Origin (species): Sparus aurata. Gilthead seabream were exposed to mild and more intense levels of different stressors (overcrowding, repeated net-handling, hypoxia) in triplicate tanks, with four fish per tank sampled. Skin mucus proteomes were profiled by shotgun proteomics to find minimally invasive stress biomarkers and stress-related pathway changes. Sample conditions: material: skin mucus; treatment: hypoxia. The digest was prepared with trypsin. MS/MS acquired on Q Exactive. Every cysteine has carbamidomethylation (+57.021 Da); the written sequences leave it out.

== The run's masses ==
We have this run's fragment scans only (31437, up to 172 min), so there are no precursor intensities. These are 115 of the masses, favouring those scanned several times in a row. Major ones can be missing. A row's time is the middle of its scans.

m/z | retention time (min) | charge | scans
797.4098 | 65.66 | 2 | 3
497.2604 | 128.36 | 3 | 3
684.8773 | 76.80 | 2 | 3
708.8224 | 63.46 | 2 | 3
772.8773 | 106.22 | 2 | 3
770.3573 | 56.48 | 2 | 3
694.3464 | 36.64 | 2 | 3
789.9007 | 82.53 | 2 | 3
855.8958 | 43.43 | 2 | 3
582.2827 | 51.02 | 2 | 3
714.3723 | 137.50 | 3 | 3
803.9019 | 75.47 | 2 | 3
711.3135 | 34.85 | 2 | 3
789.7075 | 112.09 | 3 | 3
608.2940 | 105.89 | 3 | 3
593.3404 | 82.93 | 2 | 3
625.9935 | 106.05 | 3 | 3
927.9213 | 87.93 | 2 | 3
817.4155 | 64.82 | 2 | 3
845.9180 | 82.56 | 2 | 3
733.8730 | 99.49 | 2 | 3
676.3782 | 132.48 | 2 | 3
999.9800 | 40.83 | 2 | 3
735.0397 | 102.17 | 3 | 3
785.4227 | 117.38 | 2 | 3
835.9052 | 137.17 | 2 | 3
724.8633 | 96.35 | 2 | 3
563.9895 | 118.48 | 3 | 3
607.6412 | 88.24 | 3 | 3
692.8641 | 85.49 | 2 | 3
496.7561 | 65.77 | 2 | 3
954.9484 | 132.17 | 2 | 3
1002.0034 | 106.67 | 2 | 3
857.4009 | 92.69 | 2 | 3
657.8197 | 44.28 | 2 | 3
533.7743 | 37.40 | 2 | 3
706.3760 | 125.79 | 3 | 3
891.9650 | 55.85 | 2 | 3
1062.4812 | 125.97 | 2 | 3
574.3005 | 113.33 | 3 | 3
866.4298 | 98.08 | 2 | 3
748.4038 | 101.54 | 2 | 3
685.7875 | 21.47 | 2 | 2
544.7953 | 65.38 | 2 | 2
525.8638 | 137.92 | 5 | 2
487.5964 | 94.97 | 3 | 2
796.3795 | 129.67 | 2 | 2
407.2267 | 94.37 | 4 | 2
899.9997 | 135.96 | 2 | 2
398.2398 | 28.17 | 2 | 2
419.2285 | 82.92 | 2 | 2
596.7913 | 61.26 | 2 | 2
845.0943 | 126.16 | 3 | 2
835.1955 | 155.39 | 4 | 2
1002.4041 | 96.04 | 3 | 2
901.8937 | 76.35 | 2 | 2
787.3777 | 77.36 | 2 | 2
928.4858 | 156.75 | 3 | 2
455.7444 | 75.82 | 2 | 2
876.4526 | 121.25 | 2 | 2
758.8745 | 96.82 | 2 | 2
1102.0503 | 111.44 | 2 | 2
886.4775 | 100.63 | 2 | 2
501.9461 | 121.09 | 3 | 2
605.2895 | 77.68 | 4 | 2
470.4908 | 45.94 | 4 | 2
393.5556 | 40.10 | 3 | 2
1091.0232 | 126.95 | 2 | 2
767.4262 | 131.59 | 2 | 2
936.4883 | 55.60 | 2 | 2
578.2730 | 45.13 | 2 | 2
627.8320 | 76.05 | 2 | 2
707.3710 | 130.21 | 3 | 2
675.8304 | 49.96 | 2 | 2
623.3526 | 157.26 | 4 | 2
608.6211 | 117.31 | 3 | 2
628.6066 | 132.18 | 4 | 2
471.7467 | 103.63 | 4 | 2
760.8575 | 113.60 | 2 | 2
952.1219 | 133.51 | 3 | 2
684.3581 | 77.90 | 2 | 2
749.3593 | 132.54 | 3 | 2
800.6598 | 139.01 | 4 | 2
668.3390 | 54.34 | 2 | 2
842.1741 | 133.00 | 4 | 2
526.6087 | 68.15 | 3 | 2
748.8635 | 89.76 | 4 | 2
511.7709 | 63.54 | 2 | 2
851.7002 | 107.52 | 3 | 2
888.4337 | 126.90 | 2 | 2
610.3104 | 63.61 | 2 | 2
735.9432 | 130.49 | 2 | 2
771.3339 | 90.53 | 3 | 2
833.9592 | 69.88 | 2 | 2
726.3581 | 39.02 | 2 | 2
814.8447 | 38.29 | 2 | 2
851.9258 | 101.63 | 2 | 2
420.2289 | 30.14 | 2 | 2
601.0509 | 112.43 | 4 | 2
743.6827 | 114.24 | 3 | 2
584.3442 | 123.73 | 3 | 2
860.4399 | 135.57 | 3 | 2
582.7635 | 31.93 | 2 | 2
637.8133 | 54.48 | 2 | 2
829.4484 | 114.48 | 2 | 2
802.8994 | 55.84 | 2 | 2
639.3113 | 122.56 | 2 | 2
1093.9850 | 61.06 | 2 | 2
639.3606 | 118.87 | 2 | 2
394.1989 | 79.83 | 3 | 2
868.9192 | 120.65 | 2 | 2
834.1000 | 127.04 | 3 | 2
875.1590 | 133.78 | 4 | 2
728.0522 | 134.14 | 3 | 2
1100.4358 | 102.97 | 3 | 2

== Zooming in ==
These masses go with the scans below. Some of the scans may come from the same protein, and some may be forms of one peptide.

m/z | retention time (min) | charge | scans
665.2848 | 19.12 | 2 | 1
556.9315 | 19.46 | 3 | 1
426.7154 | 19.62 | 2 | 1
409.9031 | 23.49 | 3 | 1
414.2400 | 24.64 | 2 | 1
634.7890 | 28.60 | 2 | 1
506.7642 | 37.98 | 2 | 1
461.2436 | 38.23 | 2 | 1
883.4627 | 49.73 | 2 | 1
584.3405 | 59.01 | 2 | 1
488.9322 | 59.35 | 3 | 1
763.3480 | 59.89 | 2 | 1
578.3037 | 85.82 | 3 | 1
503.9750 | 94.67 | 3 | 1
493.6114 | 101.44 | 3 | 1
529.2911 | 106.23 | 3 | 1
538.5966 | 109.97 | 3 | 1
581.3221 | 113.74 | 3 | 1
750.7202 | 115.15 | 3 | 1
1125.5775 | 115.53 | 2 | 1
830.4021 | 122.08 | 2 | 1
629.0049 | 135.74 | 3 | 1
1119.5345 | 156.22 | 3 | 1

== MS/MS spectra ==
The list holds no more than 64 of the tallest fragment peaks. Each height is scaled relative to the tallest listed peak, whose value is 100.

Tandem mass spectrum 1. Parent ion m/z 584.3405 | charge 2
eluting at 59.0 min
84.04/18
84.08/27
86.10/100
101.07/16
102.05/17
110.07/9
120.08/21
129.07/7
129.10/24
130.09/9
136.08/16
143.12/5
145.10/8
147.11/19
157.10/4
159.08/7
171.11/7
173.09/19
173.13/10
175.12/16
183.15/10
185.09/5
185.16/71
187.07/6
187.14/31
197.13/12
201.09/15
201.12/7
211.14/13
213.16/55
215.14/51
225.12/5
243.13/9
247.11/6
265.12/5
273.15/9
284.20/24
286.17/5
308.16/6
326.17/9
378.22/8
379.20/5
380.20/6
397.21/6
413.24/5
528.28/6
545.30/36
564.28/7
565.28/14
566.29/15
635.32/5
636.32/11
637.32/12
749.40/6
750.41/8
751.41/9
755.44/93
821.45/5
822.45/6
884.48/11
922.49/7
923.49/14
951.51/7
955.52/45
Assigned peaks: 175.12 y1, 545.30 y5, 273.15 y5^2, 755.44 y7, 378.22 y7^2, 884.48 y8, 955.52 y9, 213.16 b2, 284.20 b3, 413.24 b4, 528.28 y5-NH3, 185.16 a2, 143.12 internal VA-CO, 157.10 internal PS-CO, 171.11 internal VA, 173.09 internal AE-CO, 183.15 internal PL-CO, 185.09 internal PS, 201.09 internal AE, 211.14 internal PL, 397.21 internal VAEP, 84.04 Imm-E-H2O, 86.10 Imm-L/I, 102.05 Imm-E
Possible sequences: {"LVAEPLPSSVR": "99%"}
From: LIM domain and actin binding 1a (lima1a, A0A671V811)

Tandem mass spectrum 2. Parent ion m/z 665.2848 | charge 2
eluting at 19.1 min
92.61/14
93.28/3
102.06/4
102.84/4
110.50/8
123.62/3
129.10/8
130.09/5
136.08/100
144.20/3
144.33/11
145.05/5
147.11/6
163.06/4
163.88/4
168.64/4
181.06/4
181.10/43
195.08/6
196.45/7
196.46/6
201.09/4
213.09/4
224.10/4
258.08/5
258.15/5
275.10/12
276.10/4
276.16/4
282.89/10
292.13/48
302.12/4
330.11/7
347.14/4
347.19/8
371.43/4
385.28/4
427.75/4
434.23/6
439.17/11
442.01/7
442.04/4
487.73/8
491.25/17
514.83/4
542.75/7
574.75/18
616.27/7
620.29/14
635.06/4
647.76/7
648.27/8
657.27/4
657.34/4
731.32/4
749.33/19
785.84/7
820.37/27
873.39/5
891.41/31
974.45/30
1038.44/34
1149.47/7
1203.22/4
Assigned peaks: 147.11 y1, 276.16 y2, 347.19 y3, 434.23 y4, 491.25 y5, 620.29 y6, 749.33 y7, 820.37 y8, 891.41 y9, 1038.44 y10, 292.13 b2, 439.17 b3, 129.10 y1-H2O, 130.09 y1-NH3, 258.15 y2-H2O, 731.32 y7-H2O, 873.39 y9-H2O, 974.45 y10-CH4SO, 1149.47 y11-NH3, 574.75 y11-H2O^2, 275.10 b2-NH3, 201.09 internal AE, 276.10 internal QM(+15.99), 347.14 internal QM(+15.99)A, 102.06 Imm-E, 136.08 Imm-Y
Possible sequences: {"YQM(+15.99)AAEEGSAEK": "99%"}
From: LIM domain and actin binding 1a (lima1a, A0A671V811)

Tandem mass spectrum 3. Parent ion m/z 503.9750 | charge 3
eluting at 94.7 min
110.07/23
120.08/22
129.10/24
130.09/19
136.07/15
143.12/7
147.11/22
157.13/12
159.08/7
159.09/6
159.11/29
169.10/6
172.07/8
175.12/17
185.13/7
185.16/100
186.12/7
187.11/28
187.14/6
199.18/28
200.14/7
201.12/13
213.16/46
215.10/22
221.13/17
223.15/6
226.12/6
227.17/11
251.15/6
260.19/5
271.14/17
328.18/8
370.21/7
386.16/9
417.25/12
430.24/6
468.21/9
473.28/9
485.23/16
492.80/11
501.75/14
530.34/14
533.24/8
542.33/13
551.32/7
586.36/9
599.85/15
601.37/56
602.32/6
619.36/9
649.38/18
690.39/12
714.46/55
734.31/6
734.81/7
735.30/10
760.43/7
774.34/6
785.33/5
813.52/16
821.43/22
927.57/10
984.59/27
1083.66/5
Assigned peaks: 147.11 y1, 417.25 y3, 530.34 y4, 601.37 y5, 714.46 y6, 813.52 y7, 927.57 y8, 984.59 y9, 492.80 y9^2, 1083.66 y10, 542.33 y10^2, 599.85 y11^2, 649.38 y12^2, 213.16 b2, 129.10 y1-H2O, 130.09 y1-NH3, 185.16 a2, 157.13 internal IA-CO, 172.07 internal GN, 185.13 internal IA, 187.11 internal VD-CO, 215.10 internal VD, 271.14 internal VGN, 328.18 internal LVD, 370.21 internal VGNV, 386.16 internal DVGN
Possible sequences: {"VLVDVGNVIAINRK": "99%"}
From: PARP catalytic domain-containing protein (A0A671XHZ7)

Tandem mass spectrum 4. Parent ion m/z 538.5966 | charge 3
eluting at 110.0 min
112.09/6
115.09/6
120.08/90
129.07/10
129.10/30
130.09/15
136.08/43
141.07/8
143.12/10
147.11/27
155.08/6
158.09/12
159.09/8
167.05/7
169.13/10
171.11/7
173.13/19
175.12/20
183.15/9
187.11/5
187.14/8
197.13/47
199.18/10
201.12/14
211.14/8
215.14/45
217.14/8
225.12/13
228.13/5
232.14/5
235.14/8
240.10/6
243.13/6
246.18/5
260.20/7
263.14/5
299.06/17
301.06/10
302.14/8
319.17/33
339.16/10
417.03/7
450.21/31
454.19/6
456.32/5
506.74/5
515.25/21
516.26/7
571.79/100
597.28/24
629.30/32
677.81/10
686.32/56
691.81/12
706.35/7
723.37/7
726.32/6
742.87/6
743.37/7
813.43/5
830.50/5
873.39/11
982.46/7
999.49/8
Assigned peaks: 175.12 y1, 232.14 y2, 319.17 y3, 450.21 y4, 597.28 y5, 726.32 y6, 873.39 y7, 515.25 y8^2, 571.79 y9^2, 629.30 y10^2, 686.32 y11^2, 742.87 y12^2, 243.13 b2, 158.09 y1-NH3, 302.14 y3-NH3, 506.74 y8-NH3^2, 677.81 y11-NH3^2, 225.12 b2-H2O, 339.16 b3-H2O, 454.19 b4-H2O, 723.37 b6-H2O, 999.49 b8-H2O, 215.14 a2, 228.13 internal LN, 112.09 Imm-R-NH3, 120.08 Imm-F, 743.37 y12^2 iso1
Possible sequences: {"ELNDIRFEFMSGR": "99%"}
From: non-specific serine/threonine protein kinase (oxsr1, A0A671YA20)

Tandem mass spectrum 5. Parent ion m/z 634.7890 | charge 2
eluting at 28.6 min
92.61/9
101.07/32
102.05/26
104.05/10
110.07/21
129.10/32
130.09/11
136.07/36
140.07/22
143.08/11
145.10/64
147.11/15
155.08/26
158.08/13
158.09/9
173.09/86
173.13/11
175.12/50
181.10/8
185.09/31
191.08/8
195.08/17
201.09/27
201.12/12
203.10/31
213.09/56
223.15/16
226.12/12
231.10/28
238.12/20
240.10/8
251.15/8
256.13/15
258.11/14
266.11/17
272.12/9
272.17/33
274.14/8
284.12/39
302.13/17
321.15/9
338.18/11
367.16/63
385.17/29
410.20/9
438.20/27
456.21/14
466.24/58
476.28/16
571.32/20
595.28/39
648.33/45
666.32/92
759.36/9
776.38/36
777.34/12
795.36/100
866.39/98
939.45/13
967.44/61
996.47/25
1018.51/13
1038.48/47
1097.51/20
Assigned peaks: 175.12 y1, 338.18 y2, 466.24 y4, 595.28 y5, 666.32 y6, 795.36 y7, 866.39 y8, 967.44 y9, 1038.48 y10, 231.10 b2, 302.13 b3, 158.09 y1-NH3, 321.15 y2-NH3, 213.09 b2-H2O, 284.12 b3-H2O, 385.17 b4-H2O, 456.21 b5-H2O, 102.05 a1, 203.10 a2, 274.14 a3, 145.10 internal TA-CO, 155.08 internal TA-H2O, 173.09 internal TA, 201.09 internal AE, 240.10 internal AEG-H2O, 258.11 internal AEG, 272.12 internal AEA, 136.07 Imm-Y
Possible sequences: {"ETATAEAEGAYR": "99%"}
From: Connector enhancer of kinase suppressor of Ras 1 (cnksr1, A0A671VAN0)

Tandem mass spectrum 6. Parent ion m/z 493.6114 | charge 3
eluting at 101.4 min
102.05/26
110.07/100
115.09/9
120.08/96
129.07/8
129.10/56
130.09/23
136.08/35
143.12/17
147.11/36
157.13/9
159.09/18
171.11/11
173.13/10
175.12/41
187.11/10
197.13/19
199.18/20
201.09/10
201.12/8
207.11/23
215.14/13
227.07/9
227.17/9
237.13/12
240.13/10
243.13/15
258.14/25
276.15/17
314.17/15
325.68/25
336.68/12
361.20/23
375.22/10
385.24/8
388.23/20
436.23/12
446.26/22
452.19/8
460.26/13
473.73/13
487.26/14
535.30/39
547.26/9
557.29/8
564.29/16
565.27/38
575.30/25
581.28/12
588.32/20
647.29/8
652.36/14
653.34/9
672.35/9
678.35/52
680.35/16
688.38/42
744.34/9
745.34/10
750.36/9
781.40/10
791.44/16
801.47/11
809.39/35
Assigned peaks: 147.11 y1, 276.15 y2, 375.22 y3, 446.26 y4, 575.30 y5, 688.38 y6, 801.47 y7, 171.11 b2, 436.23 b4, 565.27 b5, 678.35 b6, 791.44 b7, 129.10 y1-H2O, 130.09 y1-NH3, 258.14 y2-H2O, 557.29 y5-H2O, 547.26 b5-H2O, 143.12 a2, 314.17 internal LEA, 452.19 internal GHQE, 102.05 Imm-E, 110.07 Imm-H
Possible sequences: {"IGHQELILEAVEK": "99%"}
From: Connector enhancer of kinase suppressor of Ras 1 (cnksr1, A0A671VAN0)

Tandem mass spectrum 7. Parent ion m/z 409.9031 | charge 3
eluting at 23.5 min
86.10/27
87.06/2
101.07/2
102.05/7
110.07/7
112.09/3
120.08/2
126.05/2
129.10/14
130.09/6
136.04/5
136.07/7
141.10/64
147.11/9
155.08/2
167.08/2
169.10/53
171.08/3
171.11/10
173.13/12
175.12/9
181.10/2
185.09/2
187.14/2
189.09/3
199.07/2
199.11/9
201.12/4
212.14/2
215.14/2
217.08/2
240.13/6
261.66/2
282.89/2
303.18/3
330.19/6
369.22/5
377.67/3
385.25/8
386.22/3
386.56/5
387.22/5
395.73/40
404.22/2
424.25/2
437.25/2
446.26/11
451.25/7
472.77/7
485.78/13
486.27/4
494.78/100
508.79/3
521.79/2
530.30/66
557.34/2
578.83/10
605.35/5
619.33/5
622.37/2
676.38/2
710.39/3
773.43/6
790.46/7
Assigned peaks: 175.12 y1, 369.22 y3, 622.37 y5, 790.46 y7, 395.73 y7^2, 446.26 y8^2, 494.78 y9^2, 330.19 y9^3, 530.30 y10^2, 578.83 y11^2, 386.22 y11^3, 169.10 b2, 240.13 b3, 605.35 y5-NH3, 303.18 y5-NH3^2, 676.38 y6-NH3, 773.43 y7-NH3, 387.22 y7-NH3^2, 437.25 y8-H2O^2, 485.78 y9-H2O^2, 486.27 y9-NH3^2, 521.79 y10-NH3^2, 141.10 a2, 212.14 a3, 404.22 precursor-NH3^3, 171.11 internal PT-CO, 181.10 internal PT-H2O, 199.11 internal PT, 112.09 Imm-R-NH3
Possible sequences: {"APAPTPAPRPPR": "99%"}
From: Proline and serine rich 2 (A0A671Y7R1)

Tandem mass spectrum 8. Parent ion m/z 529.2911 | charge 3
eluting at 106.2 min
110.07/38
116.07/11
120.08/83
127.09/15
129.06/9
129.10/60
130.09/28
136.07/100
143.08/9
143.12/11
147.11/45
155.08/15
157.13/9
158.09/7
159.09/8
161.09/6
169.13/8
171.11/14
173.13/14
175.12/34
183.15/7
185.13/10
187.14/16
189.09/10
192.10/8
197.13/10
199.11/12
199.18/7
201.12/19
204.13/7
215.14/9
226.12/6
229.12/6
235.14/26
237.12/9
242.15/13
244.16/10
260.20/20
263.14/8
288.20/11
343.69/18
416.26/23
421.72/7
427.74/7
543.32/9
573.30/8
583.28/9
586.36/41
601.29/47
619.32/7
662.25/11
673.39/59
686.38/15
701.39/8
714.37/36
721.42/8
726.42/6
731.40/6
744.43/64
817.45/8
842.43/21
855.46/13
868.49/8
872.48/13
Assigned peaks: 175.12 y1, 288.20 y2, 416.26 y3, 586.36 y5, 673.39 y6, 744.43 y7, 872.48 y8, 229.12 b2, 601.29 b5, 714.37 b6, 842.43 b7, 421.72 b7^2, 158.09 y1-NH3, 726.42 y7-H2O, 855.46 y8-NH3, 427.74 y8-H2O^2, 583.28 b5-H2O, 201.12 a2, 573.30 a5, 686.38 a6
Possible sequences: {"DLRDTLQASGLQLR": "99%"}
From: Poly [ADP-ribose] polymerase (parp4, A0A671Z2W0)

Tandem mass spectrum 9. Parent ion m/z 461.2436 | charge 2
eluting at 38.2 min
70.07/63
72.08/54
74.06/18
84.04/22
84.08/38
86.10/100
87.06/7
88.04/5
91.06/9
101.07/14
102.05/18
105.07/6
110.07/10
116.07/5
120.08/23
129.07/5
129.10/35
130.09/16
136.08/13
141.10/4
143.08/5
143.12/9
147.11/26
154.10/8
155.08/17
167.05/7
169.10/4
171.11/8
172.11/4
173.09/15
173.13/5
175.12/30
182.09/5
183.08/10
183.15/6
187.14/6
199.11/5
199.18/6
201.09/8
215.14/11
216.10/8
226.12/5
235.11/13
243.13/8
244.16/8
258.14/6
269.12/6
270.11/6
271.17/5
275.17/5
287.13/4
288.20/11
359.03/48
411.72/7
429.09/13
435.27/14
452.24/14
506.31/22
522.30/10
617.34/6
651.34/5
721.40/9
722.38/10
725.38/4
Assigned peaks: 175.12 y1, 288.20 y2, 435.27 y3, 522.30 y4, 651.34 y5, 722.38 y6, 271.17 y2-NH3, 182.09 b2-H2O, 183.08 b2-NH3, 101.07 a1, 172.11 a2, 452.24 precursor-H2O^2, 84.04 Imm-E-H2O, 86.10 Imm-L/I, 102.05 Imm-E, 120.08 Imm-F
Possible sequences: {"QAAESFIR": "99%"}
From: Poly [ADP-ribose] polymerase (parp4, A0A671Z2W0)

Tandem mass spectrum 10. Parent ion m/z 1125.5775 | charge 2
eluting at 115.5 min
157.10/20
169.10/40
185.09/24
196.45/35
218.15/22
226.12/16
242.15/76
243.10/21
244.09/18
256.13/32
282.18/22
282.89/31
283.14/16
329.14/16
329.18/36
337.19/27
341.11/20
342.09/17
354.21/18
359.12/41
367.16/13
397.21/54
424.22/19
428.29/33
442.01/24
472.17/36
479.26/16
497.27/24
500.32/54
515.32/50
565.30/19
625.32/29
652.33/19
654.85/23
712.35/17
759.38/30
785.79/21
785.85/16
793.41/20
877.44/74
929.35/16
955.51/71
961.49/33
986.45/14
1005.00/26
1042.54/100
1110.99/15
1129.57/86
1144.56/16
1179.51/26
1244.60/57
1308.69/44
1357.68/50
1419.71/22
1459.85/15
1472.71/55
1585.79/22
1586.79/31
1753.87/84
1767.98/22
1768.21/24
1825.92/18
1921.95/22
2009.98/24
Assigned peaks: 218.15 y2, 428.29 y4, 515.32 y5, 759.38 y7, 1042.54 y10, 1129.57 y11, 1244.60 y12, 1357.68 y13, 1472.71 y14, 1585.79 y15, 793.41 y15^2, 1753.87 y17, 877.44 y17^2, 1921.95 y19, 961.49 y19^2, 1005.00 y20^2, 242.15 b2, 329.18 b3, 497.27 b5, 479.26 b5-H2O, 157.10 internal SP-CO, 169.10 internal PA, 185.09 internal SP, 256.13 internal SPA, 282.18 internal PAL, 337.19 internal PAPA, 397.21 internal PALD, 565.30 internal PAPALD, 625.32 internal PALDLD, 1586.79 y15 iso1
Possible sequences: {"IQSPAPALDLDSPSVEDSPLAK": "99%"}
From: LIM domain and actin binding 1a (lima1a, A0A671V811)

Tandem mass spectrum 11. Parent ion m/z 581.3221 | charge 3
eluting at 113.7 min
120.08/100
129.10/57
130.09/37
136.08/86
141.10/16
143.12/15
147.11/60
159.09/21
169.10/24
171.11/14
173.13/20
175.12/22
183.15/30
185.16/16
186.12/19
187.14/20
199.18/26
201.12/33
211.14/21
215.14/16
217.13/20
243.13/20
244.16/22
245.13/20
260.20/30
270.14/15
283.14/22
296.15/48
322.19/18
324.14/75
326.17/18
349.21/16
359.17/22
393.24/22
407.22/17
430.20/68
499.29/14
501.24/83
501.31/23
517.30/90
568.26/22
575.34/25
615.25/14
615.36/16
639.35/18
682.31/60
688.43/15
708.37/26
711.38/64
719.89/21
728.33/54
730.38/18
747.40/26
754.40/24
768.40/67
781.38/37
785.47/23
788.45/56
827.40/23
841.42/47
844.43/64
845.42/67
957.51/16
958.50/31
Assigned peaks: 147.11 y1, 349.21 y3, 517.30 y5, 788.45 y8, 201.12 b2, 728.33 b6, 841.42 b7, 129.10 y1-H2O, 130.09 y1-NH3, 499.29 y5-H2O, 173.13 a2, 270.14 internal PAT, 120.08 Imm-F
Possible sequences: {"LSDHFQLLSALPATTK": "90%"}
From: Gasdermin Eb (GSDME, A0A671UVK0)
Probable second peptide in the scan: HWPFNVINDNTRPK (3+, m/z 579.97): 244.16 y2, 324.14 b2, 501.31 y4, 568.26 b4, 615.36 y5, 682.31 b5, 730.38 y6, 781.38 b6, 844.43 y7, 957.51 y8

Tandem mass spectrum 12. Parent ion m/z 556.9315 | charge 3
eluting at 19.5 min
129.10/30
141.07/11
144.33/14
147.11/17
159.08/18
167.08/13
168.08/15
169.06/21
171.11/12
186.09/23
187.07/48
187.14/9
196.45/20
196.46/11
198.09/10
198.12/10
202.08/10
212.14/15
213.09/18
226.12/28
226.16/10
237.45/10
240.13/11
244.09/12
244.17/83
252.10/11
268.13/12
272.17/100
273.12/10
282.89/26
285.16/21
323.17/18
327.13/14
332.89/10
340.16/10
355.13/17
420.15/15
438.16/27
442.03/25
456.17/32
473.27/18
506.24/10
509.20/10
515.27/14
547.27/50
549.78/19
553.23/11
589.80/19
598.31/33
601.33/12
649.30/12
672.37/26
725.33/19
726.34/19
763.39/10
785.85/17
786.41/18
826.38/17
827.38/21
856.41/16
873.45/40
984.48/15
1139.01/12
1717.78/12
Assigned peaks: 147.11 y1, 244.17 y2, 473.27 y4, 601.33 y5, 672.37 y6, 786.41 y7, 873.45 y8, 549.78 y10^2, 598.31 y11^2, 187.07 b2, 244.09 b3, 129.10 y1-H2O, 226.16 y2-H2O, 856.41 y8-NH3, 984.48 y9-NH3, 589.80 y11-NH3^2, 169.06 b2-H2O, 355.13 b4-H2O, 456.17 b5-H2O, 553.23 b6-H2O, 159.08 a2, 273.12 internal SNA, 323.17 internal PPQ
Possible sequences: {"EGGETPPQSNAQTQPK": "99%"}
From: LIM domain and actin binding 1a (lima1a, A0A671V811)

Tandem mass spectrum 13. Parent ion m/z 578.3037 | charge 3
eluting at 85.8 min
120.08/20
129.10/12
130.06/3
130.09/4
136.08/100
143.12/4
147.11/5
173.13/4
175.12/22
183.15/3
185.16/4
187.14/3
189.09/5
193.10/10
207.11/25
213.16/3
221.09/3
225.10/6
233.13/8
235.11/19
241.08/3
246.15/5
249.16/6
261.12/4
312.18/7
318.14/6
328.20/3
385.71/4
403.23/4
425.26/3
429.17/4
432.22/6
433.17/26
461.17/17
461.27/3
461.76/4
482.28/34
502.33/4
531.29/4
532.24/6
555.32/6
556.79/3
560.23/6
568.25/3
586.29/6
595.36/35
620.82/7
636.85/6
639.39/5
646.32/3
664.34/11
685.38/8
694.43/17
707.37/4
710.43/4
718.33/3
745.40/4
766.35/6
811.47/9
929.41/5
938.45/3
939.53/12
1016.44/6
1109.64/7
Assigned peaks: 175.12 y1, 502.33 y4, 639.39 y5, 710.43 y6, 811.47 y7, 939.53 y8, 1109.64 y10, 555.32 y10^2, 636.85 y11^2, 685.38 y12^2, 235.11 b2, 461.27 y8-H2O^2, 461.76 y8-NH3^2, 207.11 a2, 318.14 internal PYG, 136.08 Imm-Y
Possible sequences: {"YAEPYGIQTAHTLIR": "99%"}
From: Alpha-aminoadipic semialdehyde synthase, mitochondrial (AASS, A0A671V437)

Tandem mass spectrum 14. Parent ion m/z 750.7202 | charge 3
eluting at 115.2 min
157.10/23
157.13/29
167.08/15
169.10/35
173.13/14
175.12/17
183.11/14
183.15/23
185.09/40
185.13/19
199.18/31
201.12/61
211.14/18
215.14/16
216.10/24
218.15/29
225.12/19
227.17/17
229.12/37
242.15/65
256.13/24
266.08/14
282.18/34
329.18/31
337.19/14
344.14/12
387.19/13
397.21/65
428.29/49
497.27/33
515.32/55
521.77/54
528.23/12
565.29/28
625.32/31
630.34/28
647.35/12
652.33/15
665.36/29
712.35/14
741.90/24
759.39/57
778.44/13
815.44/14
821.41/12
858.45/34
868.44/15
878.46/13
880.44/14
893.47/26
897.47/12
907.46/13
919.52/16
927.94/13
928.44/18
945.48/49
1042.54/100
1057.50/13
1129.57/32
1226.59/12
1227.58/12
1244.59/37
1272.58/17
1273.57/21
Same neutral mass as scan 10, at another charge and at about the same time. The peaks in common include that scan's b5, y2, y4, y5, y7, y10, y11 and y12.
Assigned peaks: 218.15 y2, 428.29 y4, 515.32 y5, 630.34 y6, 759.39 y7, 858.45 y8, 945.48 y9, 1042.54 y10, 521.77 y10^2, 1129.57 y11, 1244.59 y12, 242.15 b2, 329.18 b3, 497.27 b5, 665.36 b7, 778.44 b8, 893.47 b9, 201.12 y2-NH3, 1226.59 y12-H2O, 868.44 y17-H2O^2, 225.12 b2-NH3, 647.35 b7-H2O, 157.10 internal SP-CO, 157.13 internal AL-CO, 167.08 internal SP-H2O, 169.10 internal PA, 183.15 internal PL-CO, 185.09 internal SP, 185.13 internal AL, 211.14 internal PL, 216.10 internal QS, 229.12 internal LD, 256.13 internal SPA, 282.18 internal PAL, 337.19 internal PAPA, 344.14 internal DLD, 397.21 internal PALD, 528.23 internal PSVED, 565.29 internal PAPALD, 625.32 internal PALDLD, 1227.58 y12-H2O iso1
Possible sequences: {"IQSPAPALDLDSPSVEDSPLAK": "99%"}
From: LIM domain and actin binding 1a (lima1a, A0A671V811)

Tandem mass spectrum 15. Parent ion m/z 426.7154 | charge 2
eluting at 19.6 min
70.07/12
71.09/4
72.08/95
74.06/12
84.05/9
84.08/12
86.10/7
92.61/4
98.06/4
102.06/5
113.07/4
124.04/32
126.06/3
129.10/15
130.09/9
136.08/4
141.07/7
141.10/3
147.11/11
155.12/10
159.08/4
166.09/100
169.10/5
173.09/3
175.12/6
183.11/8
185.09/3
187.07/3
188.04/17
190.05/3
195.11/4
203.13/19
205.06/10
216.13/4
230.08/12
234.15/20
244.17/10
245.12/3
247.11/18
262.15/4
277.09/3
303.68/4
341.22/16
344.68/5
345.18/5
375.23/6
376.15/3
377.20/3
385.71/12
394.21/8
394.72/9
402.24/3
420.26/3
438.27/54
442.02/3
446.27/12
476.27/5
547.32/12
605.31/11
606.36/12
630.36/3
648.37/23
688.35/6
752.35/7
Assigned peaks: 175.12 y1, 262.15 y2, 375.23 y3, 446.27 y4, 547.32 y5, 648.37 y6, 205.06 b2, 245.12 y2-NH3, 630.36 y6-H2O, 141.07 b2-CH4SO, 394.72 precursor-CH4SO^2, 74.06 Imm-T, 86.10 Imm-L/I
Possible sequences: {"GM(+15.99)TTALSR": "90%"}
From: Connector enhancer of kinase suppressor of Ras 1 (cnksr1, A0A671VAN0)

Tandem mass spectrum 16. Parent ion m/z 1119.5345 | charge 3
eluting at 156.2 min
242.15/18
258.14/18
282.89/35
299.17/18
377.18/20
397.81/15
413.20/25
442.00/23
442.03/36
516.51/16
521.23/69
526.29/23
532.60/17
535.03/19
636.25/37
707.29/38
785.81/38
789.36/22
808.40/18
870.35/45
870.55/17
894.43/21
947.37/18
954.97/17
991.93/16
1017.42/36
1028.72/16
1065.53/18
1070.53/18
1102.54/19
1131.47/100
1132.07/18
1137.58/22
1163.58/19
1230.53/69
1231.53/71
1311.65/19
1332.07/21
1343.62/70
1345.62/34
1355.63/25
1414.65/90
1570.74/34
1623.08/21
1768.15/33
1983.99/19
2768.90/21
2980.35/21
Assigned peaks: nothing assigned
Possible sequences: no reliable match

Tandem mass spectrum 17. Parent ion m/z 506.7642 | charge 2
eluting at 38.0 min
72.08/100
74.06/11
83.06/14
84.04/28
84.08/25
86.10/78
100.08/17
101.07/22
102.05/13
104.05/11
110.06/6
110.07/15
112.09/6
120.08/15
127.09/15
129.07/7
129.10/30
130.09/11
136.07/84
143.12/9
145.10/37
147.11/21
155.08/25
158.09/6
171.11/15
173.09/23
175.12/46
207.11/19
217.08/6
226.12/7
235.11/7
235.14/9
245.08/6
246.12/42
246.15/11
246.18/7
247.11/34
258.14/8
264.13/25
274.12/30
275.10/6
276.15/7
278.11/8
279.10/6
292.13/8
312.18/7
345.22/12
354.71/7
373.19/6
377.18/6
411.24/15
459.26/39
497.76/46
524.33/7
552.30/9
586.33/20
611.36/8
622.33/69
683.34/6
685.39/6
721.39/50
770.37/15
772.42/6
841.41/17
Assigned peaks: 175.12 y1, 246.15 y2, 345.22 y3, 459.26 y4, 622.33 y5, 721.39 y6, 292.13 b2, 158.09 y1-NH3, 274.12 b2-H2O, 275.10 b2-NH3, 373.19 b3-H2O, 101.07 a1, 264.13 a2, 497.76 precursor-H2O^2, 143.12 internal VA-CO, 171.11 internal VA, 278.11 internal YN, 377.18 internal VYN, 72.08 Imm-V, 84.04 Imm-Q-NH3, 112.09 Imm-R-NH3, 136.07 Imm-Y
Possible sequences: {"QYVYNVAR": "99%"}
From: Isovaleryl-CoA dehydrogenase, mitochondrial (IVD, A0A671YL62)

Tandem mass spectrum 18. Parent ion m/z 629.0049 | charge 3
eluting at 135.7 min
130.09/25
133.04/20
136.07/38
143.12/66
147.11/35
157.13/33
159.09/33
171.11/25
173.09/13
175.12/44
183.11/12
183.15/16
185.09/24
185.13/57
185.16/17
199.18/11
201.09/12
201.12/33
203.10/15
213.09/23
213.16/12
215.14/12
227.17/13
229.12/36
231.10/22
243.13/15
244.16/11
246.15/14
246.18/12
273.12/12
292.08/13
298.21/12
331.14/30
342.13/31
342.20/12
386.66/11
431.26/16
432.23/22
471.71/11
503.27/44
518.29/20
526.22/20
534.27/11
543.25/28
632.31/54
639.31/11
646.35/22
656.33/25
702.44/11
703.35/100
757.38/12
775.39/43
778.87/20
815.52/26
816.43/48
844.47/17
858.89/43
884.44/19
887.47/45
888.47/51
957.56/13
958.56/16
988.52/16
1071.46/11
Assigned peaks: 147.11 y1, 246.18 y2, 431.26 y4, 518.29 y5, 646.35 y6, 775.39 y7, 888.47 y8, 543.25 b5, 656.33 b6, 884.44 b8, 130.09 y1-NH3, 757.38 y7-H2O, 526.22 b5-NH3, 639.31 b6-NH3, 273.12 internal QSG, 298.21 internal AIL, 342.20 internal ILD
Possible sequences: {"QNTQAILDLLEQSGQVK": "99%"}
From: Gasdermin Eb (GSDME, A0A671UVK0)

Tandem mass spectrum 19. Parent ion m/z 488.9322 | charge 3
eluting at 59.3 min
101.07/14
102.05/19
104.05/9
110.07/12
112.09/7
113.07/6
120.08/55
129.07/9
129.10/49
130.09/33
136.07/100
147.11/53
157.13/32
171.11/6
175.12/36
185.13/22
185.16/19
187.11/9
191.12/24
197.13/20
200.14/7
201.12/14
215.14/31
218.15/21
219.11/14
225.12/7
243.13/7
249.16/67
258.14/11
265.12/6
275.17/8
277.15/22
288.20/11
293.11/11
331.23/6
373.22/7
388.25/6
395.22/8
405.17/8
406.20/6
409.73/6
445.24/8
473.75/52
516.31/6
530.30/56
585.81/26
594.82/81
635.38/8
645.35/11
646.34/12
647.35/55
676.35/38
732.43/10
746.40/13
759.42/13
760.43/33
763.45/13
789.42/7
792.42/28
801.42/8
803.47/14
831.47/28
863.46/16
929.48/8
Assigned peaks: 175.12 y1, 409.73 y7^2, 445.24 y8^2, 473.75 y9^2, 530.30 y10^2, 594.82 y11^2, 676.35 y12^2, 277.15 b2, 406.20 b3, 801.42 y7-NH3, 929.48 y9-NH3, 585.81 y11-H2O^2, 249.16 a2, 101.07 internal GA-CO, 129.07 internal GA, 171.11 internal IG, 215.14 internal EI-CO, 225.12 internal EI-H2O, 243.13 internal EI, 265.12 internal YE-CO, 293.11 internal YE, 102.05 Imm-E, 112.09 Imm-R-NH3, 136.07 Imm-Y
Possible sequences: {"LYEIGAGTSEIRR": "99%"}
From: Isovaleryl-CoA dehydrogenase, mitochondrial (IVD, A0A671YL62)

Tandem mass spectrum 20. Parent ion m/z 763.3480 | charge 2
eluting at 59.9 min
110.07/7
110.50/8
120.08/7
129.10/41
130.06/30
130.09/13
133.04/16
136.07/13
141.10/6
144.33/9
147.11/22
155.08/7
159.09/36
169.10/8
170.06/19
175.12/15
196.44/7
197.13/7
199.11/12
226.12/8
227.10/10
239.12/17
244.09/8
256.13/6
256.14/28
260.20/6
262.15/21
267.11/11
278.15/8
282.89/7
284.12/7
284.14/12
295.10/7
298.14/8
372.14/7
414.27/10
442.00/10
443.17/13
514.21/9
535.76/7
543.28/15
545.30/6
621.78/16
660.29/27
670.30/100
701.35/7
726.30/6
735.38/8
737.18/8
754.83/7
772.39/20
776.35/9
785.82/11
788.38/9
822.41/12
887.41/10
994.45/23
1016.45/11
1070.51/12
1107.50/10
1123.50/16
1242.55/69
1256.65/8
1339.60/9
Assigned peaks: 175.12 y1, 543.28 y5, 701.35 y7, 772.39 y8, 887.41 y9, 1016.45 y10, 1242.55 y12, 621.78 y12^2, 1339.60 y13, 670.30 y13^2, 284.14 b2, 256.14 a2, 754.83 precursor-NH3^2, 298.14 internal APE, 159.09 Imm-W
Possible sequences: {"WPPEEDASAPEAAR": "99%"}
From: LIM domain and actin binding 1a (lima1a, A0A671V811)

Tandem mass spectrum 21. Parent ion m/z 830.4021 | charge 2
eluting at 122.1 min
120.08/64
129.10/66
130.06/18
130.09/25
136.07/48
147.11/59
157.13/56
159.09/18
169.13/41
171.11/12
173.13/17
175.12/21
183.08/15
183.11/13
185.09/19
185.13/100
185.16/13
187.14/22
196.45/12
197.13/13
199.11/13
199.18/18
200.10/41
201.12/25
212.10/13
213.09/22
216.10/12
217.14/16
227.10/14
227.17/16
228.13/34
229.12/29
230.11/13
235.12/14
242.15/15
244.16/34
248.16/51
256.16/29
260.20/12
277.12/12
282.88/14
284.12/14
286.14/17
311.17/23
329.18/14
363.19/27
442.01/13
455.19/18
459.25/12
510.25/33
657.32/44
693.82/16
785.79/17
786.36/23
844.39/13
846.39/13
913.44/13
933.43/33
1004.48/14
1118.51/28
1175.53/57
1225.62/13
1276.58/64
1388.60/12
Assigned peaks: 147.11 y1, 248.16 y2, 363.19 y3, 510.25 y4, 657.32 y5, 786.36 y6, 933.43 y7, 1118.51 y10, 1175.53 y11, 1276.58 y12, 185.13 b2, 256.16 b3, 129.10 y1-H2O, 130.09 y1-NH3, 693.82 y13-H2O^2, 157.13 a2, 200.10 internal AQ, 212.10 internal QT-H2O, 216.10 internal TGG, 230.11 internal QT, 277.12 internal FE, 120.08 Imm-F
Possible sequences: {"ALAQTGGGAFEFFDTK": "99%"}
From: Poly [ADP-ribose] polymerase (parp4, A0A671Z2W0)

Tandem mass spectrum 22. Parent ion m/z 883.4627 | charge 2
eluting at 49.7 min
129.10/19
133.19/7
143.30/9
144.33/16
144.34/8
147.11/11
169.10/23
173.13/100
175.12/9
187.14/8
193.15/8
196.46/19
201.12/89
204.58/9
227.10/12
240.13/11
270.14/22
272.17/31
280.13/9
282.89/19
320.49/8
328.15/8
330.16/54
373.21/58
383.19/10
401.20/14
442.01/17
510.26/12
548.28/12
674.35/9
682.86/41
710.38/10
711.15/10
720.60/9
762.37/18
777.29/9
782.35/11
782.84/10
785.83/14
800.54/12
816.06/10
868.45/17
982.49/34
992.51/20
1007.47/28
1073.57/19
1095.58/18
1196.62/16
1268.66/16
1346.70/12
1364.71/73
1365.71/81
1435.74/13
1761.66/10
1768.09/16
Assigned peaks: nothing assigned
Possible sequences: no reliable match

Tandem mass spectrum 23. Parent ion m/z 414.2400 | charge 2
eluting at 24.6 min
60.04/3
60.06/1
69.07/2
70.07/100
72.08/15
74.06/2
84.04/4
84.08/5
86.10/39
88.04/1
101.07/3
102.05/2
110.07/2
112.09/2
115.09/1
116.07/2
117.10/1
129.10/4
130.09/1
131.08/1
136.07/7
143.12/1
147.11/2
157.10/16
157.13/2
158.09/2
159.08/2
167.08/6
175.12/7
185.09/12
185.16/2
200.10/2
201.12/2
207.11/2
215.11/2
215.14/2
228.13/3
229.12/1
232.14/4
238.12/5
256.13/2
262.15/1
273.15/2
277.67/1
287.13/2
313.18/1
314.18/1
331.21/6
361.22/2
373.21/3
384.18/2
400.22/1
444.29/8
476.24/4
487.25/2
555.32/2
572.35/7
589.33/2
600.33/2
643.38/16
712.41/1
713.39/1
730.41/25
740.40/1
Assigned peaks: 175.12 y1, 232.14 y2, 331.21 y3, 444.29 y4, 572.35 y5, 643.38 y6, 730.41 y7, 185.09 b2, 256.13 b3, 384.18 b4, 158.09 y1-NH3, 215.11 y2-NH3, 314.18 y3-NH3, 555.32 y5-NH3, 712.41 y7-H2O, 713.39 y7-NH3, 167.08 b2-H2O, 238.12 b3-H2O, 157.10 a2, 228.13 a3, 131.08 internal SA-CO, 159.08 internal SA, 200.10 internal AQ, 287.13 internal SAQ, 313.18 internal AQL, 400.22 internal SAQL, 60.04 Imm-S, 70.07 Imm-P, 72.08 Imm-V, 84.04 Imm-Q-NH3, 86.10 Imm-L/I, 101.07 Imm-Q, 112.09 Imm-R-NH3
Possible sequences: {"PSAQLVGR": "99%"}
From: GTPase activating protein (SH3 domain) binding protein 1 (G3BP1, A0A671US19)

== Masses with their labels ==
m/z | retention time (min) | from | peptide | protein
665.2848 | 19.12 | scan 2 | YQM(+15.99)AAEEGSAEK | lima1a
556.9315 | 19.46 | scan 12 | EGGETPPQSNAQTQPK | lima1a
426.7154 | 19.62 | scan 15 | GM(+15.99)TTALSR | cnksr1
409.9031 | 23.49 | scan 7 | APAPTPAPRPPR | Proline and serine rich 2 (A0A671Y7R1)
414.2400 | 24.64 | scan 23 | PSAQLVGR | G3BP1
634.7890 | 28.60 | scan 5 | ETATAEAEGAYR | cnksr1
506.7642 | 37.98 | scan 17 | QYVYNVAR | IVD
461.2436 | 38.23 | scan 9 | QAAESFIR | parp4
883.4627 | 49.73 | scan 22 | unknown | -
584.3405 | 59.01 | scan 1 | LVAEPLPSSVR | lima1a
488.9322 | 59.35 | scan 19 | LYEIGAGTSEIRR | IVD
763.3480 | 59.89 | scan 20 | WPPEEDASAPEAAR | lima1a
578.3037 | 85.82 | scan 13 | YAEPYGIQTAHTLIR | AASS
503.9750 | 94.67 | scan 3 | VLVDVGNVIAINRK | PARP catalytic domain-containing protein (A0A671XHZ7)
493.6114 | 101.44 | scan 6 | IGHQELILEAVEK | cnksr1
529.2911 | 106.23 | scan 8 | DLRDTLQASGLQLR | parp4
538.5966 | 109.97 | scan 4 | ELNDIRFEFMSGR | oxsr1
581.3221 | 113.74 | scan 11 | LSDHFQLLSALPATTK | GSDME
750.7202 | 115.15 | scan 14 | IQSPAPALDLDSPSVEDSPLAK | lima1a
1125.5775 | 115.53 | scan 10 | IQSPAPALDLDSPSVEDSPLAK | lima1a
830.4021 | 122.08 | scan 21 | ALAQTGGGAFEFFDTK | parp4
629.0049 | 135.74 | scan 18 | QNTQAILDLLEQSGQVK | GSDME
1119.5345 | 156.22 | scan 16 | unknown | -

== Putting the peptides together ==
- Scans 1, 2, 10, 12, 14 and 20: 5 peptides of LIM domain and actin binding 1a (lima1a, A0A671V811). These scans cover residues 43-54, 57-67, 376-413 and 477-490 of its 698 residues.
- Scans 5, 6 and 15: 3 peptides of Connector enhancer of kinase suppressor of Ras 1 (cnksr1, A0A671VAN0). These scans cover residues 54-66, 464-471 and 776-787 of its 852 residues.
- Scans 8, 9 and 21: 3 peptides of Poly [ADP-ribose] polymerase (parp4, A0A671Z2W0). These scans cover residues 243-256, 955-962 and 1035-1050 of its 1856 residues.
- Scans 11 and 18: 2 peptides of Gasdermin Eb (GSDME, A0A671UVK0). These scans cover residues 277-292 and 338-354 of its 476 residues.
- Scans 17 and 19: 2 peptides of Isovaleryl-CoA dehydrogenase, mitochondrial (IVD, A0A671YL62). These scans cover residues 332-339 and 393-405 of its 450 residues.